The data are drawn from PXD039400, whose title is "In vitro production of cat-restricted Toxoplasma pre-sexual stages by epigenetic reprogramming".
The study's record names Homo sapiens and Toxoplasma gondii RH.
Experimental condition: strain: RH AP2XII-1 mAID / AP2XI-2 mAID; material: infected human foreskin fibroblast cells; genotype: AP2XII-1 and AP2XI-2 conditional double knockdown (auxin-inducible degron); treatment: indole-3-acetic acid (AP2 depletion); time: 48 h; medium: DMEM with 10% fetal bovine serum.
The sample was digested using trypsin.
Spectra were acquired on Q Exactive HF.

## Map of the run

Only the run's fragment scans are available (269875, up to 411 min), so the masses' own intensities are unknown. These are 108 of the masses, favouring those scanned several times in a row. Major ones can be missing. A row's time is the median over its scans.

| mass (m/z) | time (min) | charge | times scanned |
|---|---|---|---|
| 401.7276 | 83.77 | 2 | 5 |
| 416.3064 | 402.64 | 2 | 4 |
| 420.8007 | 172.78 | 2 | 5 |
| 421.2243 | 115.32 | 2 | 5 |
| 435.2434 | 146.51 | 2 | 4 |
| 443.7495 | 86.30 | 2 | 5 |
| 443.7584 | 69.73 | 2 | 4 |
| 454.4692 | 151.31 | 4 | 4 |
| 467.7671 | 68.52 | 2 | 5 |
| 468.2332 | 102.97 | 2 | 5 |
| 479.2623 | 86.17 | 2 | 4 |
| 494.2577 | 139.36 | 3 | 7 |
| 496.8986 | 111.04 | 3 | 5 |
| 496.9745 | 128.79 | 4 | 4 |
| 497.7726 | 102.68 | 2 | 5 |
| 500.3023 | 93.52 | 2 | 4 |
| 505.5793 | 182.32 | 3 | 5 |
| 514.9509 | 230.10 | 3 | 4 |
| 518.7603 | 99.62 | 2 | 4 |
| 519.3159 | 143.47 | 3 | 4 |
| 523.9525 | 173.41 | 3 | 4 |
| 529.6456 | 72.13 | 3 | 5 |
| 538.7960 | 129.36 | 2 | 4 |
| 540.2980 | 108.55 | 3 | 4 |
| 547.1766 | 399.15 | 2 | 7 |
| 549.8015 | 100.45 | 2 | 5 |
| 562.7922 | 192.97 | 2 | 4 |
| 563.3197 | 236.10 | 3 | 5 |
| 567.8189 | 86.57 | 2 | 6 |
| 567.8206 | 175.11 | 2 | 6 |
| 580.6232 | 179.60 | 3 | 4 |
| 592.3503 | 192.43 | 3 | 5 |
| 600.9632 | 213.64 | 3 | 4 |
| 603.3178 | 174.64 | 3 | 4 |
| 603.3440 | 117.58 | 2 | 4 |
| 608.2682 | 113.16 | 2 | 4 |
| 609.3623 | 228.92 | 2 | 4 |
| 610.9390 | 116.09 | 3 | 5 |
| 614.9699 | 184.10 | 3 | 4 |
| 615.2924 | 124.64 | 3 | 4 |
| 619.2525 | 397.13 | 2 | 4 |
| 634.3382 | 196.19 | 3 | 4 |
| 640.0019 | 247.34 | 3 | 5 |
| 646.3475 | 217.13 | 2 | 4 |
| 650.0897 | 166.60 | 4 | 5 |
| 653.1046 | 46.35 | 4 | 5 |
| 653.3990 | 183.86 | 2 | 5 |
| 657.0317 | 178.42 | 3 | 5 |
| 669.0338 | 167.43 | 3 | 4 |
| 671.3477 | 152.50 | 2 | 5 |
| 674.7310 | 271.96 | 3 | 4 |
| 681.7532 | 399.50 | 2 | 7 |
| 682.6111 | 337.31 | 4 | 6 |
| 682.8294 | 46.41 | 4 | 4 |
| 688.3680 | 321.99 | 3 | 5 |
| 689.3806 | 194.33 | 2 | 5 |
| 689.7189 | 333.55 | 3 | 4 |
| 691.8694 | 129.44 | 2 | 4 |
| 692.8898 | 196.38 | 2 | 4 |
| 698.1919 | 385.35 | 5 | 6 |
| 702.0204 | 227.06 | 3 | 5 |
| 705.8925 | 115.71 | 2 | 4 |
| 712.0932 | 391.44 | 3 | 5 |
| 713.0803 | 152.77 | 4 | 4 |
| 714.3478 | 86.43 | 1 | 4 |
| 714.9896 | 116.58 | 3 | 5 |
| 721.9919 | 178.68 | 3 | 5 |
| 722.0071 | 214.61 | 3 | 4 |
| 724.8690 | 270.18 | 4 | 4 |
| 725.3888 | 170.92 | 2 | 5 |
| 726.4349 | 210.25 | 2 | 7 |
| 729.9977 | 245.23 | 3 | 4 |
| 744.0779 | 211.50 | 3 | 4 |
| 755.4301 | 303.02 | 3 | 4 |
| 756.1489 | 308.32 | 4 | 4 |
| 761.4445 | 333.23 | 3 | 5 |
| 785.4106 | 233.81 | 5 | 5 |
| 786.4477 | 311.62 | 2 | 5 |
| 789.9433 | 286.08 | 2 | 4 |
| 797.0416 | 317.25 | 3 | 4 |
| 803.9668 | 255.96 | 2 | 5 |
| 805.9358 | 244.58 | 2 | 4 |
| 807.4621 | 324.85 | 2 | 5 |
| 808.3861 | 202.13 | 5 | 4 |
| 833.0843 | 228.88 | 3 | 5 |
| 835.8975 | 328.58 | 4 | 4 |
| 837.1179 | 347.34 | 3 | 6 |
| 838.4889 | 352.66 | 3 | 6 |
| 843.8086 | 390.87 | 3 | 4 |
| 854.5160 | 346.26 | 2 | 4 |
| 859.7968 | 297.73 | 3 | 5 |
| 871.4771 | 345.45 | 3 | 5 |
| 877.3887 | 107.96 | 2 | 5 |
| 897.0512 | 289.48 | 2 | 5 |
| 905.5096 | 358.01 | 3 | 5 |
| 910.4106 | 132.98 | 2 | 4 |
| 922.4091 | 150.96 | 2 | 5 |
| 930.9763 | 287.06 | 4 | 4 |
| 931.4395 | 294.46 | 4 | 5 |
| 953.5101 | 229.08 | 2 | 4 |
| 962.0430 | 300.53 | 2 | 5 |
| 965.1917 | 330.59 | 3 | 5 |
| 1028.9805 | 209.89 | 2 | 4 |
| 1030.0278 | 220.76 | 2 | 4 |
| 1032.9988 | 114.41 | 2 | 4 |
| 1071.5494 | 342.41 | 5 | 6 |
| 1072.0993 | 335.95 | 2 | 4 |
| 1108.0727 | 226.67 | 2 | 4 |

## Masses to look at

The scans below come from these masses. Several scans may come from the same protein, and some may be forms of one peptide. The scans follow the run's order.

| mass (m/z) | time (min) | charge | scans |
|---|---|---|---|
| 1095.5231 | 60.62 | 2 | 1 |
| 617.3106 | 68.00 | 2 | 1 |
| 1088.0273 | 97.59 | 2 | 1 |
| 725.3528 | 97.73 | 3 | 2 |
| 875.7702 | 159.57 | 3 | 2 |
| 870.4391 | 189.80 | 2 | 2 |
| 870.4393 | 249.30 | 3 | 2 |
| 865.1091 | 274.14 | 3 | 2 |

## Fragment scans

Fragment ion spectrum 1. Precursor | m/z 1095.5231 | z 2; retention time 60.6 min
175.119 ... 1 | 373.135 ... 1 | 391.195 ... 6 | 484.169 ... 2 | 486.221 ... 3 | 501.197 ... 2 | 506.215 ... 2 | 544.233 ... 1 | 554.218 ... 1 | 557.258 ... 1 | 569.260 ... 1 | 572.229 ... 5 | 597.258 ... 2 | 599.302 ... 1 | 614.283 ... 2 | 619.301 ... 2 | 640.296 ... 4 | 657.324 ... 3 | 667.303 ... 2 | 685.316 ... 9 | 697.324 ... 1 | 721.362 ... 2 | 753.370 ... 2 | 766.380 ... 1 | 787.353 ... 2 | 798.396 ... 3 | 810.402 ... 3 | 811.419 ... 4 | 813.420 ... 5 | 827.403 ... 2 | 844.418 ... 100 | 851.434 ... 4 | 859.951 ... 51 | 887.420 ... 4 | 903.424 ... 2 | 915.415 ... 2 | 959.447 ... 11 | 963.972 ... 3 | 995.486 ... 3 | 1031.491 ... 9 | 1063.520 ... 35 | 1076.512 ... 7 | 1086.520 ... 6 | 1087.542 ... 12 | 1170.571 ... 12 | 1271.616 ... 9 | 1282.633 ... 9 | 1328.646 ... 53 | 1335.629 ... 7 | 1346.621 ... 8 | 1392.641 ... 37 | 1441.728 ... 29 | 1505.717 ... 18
First choice: AQADDALIGTM[Oxidation]KDPQLDSER, probability 0.98
Fragment assignments: y1 at 175.119, internal-ADDA at 373.135, y3 at 391.195, b5-17 at 484.169, b5 at 501.197, y4 at 506.215, a6 at 544.233, b6-18 at 554.218, b6 at 572.229, y5 at 619.301, a7 at 657.324, b7-18 at 667.303, b7 at 685.316, y13^2 at 753.370, b8 at 798.396, y7-17 at 827.403, y7 at 844.418, y8 at 959.447, precursor-64^2 at 1063.520, precursor-18^2 at 1086.520, y9 at 1087.542, y10-64 at 1170.571, y11-64 at 1271.616, b13-64 at 1282.633, y12-64 at 1328.646, y11 at 1335.629, b13 at 1346.621, y12 at 1392.641, y13-64 at 1441.728, y13 at 1505.717

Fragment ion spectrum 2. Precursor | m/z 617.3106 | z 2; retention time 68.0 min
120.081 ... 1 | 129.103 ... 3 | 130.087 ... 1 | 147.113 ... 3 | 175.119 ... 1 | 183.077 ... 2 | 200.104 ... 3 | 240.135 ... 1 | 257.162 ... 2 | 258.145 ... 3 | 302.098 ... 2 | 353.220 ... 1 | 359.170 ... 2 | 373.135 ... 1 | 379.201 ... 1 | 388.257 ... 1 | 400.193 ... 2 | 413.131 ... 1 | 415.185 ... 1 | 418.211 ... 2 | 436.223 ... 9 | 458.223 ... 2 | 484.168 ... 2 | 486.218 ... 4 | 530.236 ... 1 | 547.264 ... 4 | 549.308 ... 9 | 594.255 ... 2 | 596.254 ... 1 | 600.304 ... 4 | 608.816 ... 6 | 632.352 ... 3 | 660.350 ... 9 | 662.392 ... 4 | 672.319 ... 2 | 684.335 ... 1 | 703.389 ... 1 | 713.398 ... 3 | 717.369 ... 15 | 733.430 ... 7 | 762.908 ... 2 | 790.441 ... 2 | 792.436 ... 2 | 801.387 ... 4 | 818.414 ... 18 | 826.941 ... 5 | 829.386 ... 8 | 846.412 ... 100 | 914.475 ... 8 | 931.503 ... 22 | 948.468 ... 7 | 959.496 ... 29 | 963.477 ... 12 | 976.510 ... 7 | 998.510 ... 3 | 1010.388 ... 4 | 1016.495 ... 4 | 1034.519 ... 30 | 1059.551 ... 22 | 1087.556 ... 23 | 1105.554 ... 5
First choice: AQADDALIGTMK, probability 0.99
Fragment assignments: y1-18 at 129.103, y1-17 at 130.087, y1 at 147.113, b2-17 at 183.077, b2 at 200.104, internal-ADD at 302.098, internal-ADDA at 373.135, y3 at 379.201, internal-DDAL at 415.185, y4-18 at 418.211, y4 at 436.223, b5-17 at 484.168, y5 at 549.308, y6 at 662.392, y7 at 733.430, y9 at 963.477, y10 at 1034.519
Likely interfering peptide: RNEFLGELQK, 2+, precursor 617.34. Ions: y3 at 388.257, b3 at 400.193, b4 at 547.264, b5 at 660.350, b6 at 717.369, b7 at 846.412, b8 at 959.496, b9 at 1087.556

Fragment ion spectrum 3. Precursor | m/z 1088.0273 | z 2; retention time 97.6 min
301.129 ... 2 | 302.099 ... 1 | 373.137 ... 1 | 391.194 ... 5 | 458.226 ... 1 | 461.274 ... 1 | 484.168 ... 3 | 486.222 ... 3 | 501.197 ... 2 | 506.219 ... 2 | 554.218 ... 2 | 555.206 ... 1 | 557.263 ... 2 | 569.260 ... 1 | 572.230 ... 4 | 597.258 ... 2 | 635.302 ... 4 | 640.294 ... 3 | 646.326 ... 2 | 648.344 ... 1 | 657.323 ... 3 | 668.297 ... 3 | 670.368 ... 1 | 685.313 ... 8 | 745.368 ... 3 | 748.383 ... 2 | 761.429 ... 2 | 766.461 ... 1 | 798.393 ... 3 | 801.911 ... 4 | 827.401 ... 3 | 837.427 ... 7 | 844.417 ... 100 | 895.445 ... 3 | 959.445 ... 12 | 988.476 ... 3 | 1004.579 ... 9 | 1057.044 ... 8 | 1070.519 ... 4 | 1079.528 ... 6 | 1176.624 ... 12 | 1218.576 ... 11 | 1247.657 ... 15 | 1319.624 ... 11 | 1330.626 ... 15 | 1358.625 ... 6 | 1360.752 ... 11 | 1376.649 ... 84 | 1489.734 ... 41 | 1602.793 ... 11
First choice: AQADDALIGTMKDPQLDSER via the M+1 peak, probability 0.99
Fragment assignments: internal-ADD at 302.099, internal-ADDA at 373.137, y3 at 391.194, b5-17 at 484.168, b5 at 501.197, y4 at 506.219, b6-18 at 554.218, b6-17 at 555.206, b6 at 572.230, a7 at 657.323, b7 at 685.313, y13^2 at 745.368, b8 at 798.393, y14^2 at 801.911, y15^2 at 837.427, y7 at 844.417, y8 at 959.445, y9-17 at 1070.519, y10 at 1218.576, y11 at 1319.624, b13 at 1330.626, y12-18 at 1358.625, y12 at 1376.649, y13 at 1489.734

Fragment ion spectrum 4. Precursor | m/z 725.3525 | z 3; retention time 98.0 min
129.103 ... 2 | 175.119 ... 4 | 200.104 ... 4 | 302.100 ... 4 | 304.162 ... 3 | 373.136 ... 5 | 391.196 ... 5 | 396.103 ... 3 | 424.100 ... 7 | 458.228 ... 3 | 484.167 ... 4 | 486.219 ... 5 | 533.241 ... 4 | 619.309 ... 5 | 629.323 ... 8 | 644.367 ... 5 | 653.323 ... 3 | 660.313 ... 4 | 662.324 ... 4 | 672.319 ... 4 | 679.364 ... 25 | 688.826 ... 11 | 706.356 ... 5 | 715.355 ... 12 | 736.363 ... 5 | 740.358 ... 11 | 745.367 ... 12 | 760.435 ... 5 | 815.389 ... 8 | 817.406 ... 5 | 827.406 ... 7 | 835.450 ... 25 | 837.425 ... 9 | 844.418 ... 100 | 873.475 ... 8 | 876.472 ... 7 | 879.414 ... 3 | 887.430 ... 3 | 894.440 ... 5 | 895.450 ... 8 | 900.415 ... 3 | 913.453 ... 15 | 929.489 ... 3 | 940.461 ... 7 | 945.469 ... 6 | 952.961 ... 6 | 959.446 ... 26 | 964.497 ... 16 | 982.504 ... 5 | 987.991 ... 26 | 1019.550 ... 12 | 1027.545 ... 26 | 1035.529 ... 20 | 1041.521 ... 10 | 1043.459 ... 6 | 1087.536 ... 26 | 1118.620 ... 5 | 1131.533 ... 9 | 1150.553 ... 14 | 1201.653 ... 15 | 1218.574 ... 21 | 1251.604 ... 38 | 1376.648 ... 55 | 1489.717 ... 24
Relative to scan 1, the neutral mass is about 16.00 Da lighter. Shared peaks include that scan's y1, y3, y5, y7, y8 and y9. Shifted by that mass, divided by the ion's charge: that scan's y12 to 1376.648, y13 to 1489.717, y13^2 to 745.367.
First choice: AQADDALIGTMKDPQLDSER, probability 0.99
Fragment assignments: y1 at 175.119, b2 at 200.104, internal-ADD at 302.100, y2 at 304.162, internal-ADDA at 373.136, y3 at 391.196, b5-17 at 484.167, y5 at 619.309, y11^2 at 660.313, y12^2 at 688.826, y13-18^2 at 736.363, y13^2 at 745.367, y7-17 at 827.406, y15^2 at 837.425, y7 at 844.418, y8 at 959.446, y18^2 at 987.991, y9 at 1087.536, y10 at 1218.574, y12 at 1376.648, y13 at 1489.717

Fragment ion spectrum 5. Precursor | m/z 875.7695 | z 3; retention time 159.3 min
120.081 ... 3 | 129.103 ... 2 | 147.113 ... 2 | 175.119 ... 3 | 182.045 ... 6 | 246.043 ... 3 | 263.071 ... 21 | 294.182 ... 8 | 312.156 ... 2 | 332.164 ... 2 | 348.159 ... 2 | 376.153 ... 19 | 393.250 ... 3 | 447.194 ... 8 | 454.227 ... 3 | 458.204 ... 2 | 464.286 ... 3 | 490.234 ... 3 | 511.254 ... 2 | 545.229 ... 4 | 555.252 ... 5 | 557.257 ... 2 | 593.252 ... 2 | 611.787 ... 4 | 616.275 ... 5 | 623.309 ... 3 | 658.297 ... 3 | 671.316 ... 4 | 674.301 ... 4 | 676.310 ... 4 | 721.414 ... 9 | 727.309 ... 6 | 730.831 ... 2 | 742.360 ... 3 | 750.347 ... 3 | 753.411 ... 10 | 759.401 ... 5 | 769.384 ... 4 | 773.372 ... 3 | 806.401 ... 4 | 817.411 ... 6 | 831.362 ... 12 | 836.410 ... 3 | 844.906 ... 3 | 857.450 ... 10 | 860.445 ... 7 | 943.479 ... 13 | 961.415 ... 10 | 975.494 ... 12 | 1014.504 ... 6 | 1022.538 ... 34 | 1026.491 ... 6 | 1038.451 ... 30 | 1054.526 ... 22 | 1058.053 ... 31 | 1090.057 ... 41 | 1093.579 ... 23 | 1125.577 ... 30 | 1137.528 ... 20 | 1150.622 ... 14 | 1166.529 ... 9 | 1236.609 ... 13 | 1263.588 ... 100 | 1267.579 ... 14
First choice: DM[Oxidation]LAAGTTEVDLRPIQEGM[Oxidation]TAVFK, probability 0.99
Fragment assignments: imm(F) at 120.081, y1-18 at 129.103, y1 at 147.113, b2 at 263.071, y2 at 294.182, b3-64 at 312.156, internal-M[Oxidation]LA at 332.164, a3 at 348.159, b3 at 376.153, y3 at 393.250, b4 at 447.194, b5-64 at 454.227, y4 at 464.286, b6-64 at 511.254, b7-18 at 658.297, b7 at 676.310, y13-64^2 at 721.414, y13^2 at 753.411, y7 at 769.384, y15^2 at 860.445, y17^2 at 975.494, y19-64^2 at 1022.538, y9 at 1026.491, y19^2 at 1054.526, y20-64^2 at 1058.053, y20^2 at 1090.057, y21-64^2 at 1093.579, y21^2 at 1125.577, y11 at 1236.609

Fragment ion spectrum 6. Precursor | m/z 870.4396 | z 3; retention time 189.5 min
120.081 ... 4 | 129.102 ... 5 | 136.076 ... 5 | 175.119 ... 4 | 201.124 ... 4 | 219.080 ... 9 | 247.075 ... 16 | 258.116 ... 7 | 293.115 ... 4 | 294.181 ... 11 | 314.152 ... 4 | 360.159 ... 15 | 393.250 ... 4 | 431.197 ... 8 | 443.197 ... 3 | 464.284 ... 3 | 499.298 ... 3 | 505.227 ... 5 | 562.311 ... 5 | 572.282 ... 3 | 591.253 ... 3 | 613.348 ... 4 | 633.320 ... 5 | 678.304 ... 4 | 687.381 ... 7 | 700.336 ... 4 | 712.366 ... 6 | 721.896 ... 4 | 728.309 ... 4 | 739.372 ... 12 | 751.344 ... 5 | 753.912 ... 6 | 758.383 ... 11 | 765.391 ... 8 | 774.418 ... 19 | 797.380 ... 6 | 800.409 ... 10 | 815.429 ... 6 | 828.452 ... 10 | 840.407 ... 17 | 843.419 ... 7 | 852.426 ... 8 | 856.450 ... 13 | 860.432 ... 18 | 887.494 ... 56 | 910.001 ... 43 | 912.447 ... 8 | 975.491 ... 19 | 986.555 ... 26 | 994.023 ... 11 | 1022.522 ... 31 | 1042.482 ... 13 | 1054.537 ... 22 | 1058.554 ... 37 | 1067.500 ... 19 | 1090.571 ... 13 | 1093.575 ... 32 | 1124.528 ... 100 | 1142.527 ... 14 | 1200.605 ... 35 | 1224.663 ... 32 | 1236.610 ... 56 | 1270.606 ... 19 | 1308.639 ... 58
Compared with scan 5, the neutral mass is about 15.99 Da lighter. Recurring here: scan 5's y2, y3, y4, y11, y17^2 and y19^2. Moved by the same mass: that scan's b2 to 247.075, b3 to 360.159, b4 to 431.197.
First choice: DMLAAGTTEVDLRPIQEGM[Oxidation]TAVFK, probability 0.90
Fragment assignments: imm(F) at 120.081, y1-18 at 129.102, a2 at 219.080, b2 at 247.075, y2 at 294.181, b3 at 360.159, y3 at 393.250, b4 at 431.197, y4 at 464.284, y6 at 712.366, b16^2 at 856.450, b17-17^2 at 912.447, y17^2 at 975.491, y19^2 at 1054.537, y11 at 1236.610

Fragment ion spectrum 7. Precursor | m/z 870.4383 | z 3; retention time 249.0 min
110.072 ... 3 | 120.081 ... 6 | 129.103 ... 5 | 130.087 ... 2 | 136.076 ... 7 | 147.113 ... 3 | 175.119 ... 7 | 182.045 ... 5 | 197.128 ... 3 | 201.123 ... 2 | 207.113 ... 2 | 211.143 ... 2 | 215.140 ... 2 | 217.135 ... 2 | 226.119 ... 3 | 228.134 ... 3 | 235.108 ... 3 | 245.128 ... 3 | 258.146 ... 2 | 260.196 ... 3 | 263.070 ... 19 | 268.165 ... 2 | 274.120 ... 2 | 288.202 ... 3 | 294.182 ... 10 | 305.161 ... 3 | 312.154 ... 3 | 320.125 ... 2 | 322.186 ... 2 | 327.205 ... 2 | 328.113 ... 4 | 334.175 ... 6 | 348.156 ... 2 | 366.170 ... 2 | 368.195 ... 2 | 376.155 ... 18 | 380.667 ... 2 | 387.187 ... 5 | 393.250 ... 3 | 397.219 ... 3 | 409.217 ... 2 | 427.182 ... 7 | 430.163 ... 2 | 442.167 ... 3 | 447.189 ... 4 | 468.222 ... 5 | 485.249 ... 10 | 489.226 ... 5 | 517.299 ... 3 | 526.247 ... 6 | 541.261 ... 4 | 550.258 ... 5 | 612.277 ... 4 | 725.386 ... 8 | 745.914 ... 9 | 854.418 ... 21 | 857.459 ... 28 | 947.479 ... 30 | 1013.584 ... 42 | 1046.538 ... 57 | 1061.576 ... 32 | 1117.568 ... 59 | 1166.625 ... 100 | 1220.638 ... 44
Relative to scan 5, the neutral mass is about 15.99 Da lighter. Recurring here: that scan's b2, b3, b4, y1, y2 and y3. Moved by the same mass, divided by the ion's charge: that scan's y11 to 1220.638, y19^2 to 1046.538, y21^2 to 1117.568.
First choice: DM[Oxidation]LAAGTTEVDLRPIQEGMTAVFK, probability 0.90
Fragment assignments: imm(F) at 120.081, y1-18 at 129.103, y1-17 at 130.087, y1 at 147.113, y3^2 at 197.128, b2 at 263.070, y2 at 294.182, b3-64 at 312.154, a3 at 348.156, y7-18^2 at 368.195, b3 at 376.155, y3 at 393.250, b4 at 447.189, y19^2 at 1046.538, y21^2 at 1117.568, y11 at 1220.638

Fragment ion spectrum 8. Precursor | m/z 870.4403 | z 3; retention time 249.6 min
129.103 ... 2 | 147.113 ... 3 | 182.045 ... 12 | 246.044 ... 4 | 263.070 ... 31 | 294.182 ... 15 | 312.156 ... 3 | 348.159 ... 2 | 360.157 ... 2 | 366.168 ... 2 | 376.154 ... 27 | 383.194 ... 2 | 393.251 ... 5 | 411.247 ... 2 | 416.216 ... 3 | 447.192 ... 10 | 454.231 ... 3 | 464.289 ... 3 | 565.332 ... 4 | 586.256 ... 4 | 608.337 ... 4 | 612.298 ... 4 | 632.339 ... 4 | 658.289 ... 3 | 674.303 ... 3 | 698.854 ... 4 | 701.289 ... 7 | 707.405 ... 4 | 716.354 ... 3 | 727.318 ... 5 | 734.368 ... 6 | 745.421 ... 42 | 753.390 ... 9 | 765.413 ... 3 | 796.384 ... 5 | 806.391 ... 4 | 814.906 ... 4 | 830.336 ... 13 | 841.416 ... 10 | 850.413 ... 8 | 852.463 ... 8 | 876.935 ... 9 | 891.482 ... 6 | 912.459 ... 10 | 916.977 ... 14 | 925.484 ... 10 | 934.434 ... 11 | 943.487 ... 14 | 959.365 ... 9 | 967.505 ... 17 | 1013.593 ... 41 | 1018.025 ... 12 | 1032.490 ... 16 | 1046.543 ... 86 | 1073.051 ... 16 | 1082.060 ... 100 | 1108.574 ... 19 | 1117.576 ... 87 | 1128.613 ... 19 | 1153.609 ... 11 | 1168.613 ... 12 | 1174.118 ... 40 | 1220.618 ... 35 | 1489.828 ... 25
Same precursor as scan 6, but 60 min later. A modification may sit on another residue here, which would move the fragments between the two sites. The peaks in common include that scan's y2, y3 and y4.
First choice: DM[Oxidation]LAAGTTEVDLRPIQEGMTAVFK, probability 0.99
Fragment assignments: y1-18 at 129.103, y1 at 147.113, b2 at 263.070, y2 at 294.182, b3-64 at 312.156, a3 at 348.159, b3 at 376.154, b4-64 at 383.194, y3 at 393.251, b4 at 447.192, b5-64 at 454.231, y4 at 464.289, y5 at 565.332, b7-64 at 612.298, b7-18 at 658.289, y13^2 at 745.421, y7 at 753.390, y15^2 at 852.463, y16^2 at 916.977, y17^2 at 967.505, y18^2 at 1018.025, y19^2 at 1046.543, y20-18^2 at 1073.051, y20^2 at 1082.060, y21-18^2 at 1108.574, y21^2 at 1117.576, y22^2 at 1174.118, y11 at 1220.618, y13 at 1489.828

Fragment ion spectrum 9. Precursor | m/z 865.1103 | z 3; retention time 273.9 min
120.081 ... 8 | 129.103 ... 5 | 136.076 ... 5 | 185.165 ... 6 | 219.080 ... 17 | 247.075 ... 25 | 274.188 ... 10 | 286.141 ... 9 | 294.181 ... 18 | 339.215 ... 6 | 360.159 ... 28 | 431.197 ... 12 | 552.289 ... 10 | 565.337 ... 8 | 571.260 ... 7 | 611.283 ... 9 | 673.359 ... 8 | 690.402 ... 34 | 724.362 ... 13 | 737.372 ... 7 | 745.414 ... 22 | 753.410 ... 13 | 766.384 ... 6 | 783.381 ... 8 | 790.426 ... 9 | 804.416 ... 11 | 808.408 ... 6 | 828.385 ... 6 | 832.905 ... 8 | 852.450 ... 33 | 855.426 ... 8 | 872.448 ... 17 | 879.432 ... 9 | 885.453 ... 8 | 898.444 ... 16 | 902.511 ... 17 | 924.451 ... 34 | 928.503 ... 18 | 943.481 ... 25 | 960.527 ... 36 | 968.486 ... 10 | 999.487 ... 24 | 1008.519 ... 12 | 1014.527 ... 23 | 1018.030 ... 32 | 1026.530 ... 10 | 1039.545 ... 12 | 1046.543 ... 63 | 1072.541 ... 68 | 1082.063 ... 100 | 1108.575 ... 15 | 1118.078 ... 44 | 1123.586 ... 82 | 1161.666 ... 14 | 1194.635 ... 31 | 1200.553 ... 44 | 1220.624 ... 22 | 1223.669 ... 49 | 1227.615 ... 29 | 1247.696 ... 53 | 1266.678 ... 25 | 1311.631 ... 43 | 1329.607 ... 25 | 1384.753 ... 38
Compared with scan 7, the neutral mass is about 15.98 Da lighter. The peaks in common include scan 7's y2, y11 and y19^2. Moved by the same mass: scan 7's b4 to 431.197.
First choice: DMLAAGTTEVDLRPIQEGMTAVFK, probability 0.99
Fragment assignments: imm(F) at 120.081, y1-18 at 129.103, a2 at 219.080, b2 at 247.075, y2 at 294.181, b3 at 360.159, b4 at 431.197, y5 at 565.337, y13^2 at 745.414, y18^2 at 1018.030, y19^2 at 1046.543, y20^2 at 1082.063, y21-18^2 at 1108.575, y10 at 1123.586, y11 at 1220.624

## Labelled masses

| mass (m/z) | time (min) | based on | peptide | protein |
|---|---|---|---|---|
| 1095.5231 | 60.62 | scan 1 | AQADDALIGTM[Oxidation]KDPQLDSER | Putative ubiquinol cytochrome c oxidoreductase (V4ZBR1) |
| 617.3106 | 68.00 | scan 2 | AQADDALIGTMK | Putative ubiquinol cytochrome c oxidoreductase (V4ZBR1) |
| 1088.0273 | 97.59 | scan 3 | AQADDALIGTMKDPQLDSER via the M+1 peak | Putative ubiquinol cytochrome c oxidoreductase (V4ZBR1) |
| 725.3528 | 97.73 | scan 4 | AQADDALIGTMKDPQLDSER | Putative ubiquinol cytochrome c oxidoreductase (V4ZBR1) |
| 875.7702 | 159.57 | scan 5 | DM[Oxidation]LAAGTTEVDLRPIQEGM[Oxidation]TAVFK | Putative ubiquinol cytochrome c oxidoreductase (V4ZBR1) |
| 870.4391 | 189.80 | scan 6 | DMLAAGTTEVDLRPIQEGM[Oxidation]TAVFK | Putative ubiquinol cytochrome c oxidoreductase (V4ZBR1) |
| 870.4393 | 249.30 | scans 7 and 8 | DM[Oxidation]LAAGTTEVDLRPIQEGMTAVFK | Putative ubiquinol cytochrome c oxidoreductase (V4ZBR1) |
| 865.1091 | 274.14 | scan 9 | DMLAAGTTEVDLRPIQEGMTAVFK | Putative ubiquinol cytochrome c oxidoreductase (V4ZBR1) |

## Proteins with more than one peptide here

- Scans 1, 2, 3, 4, 5, 6, 7, 8 and 9: 3 peptides of Putative ubiquinol cytochrome c oxidoreductase (BN1205_011400, V4ZBR1, Toxoplasma gondii). These scans cover residues 357-380 and 399-418 of its 487 residues.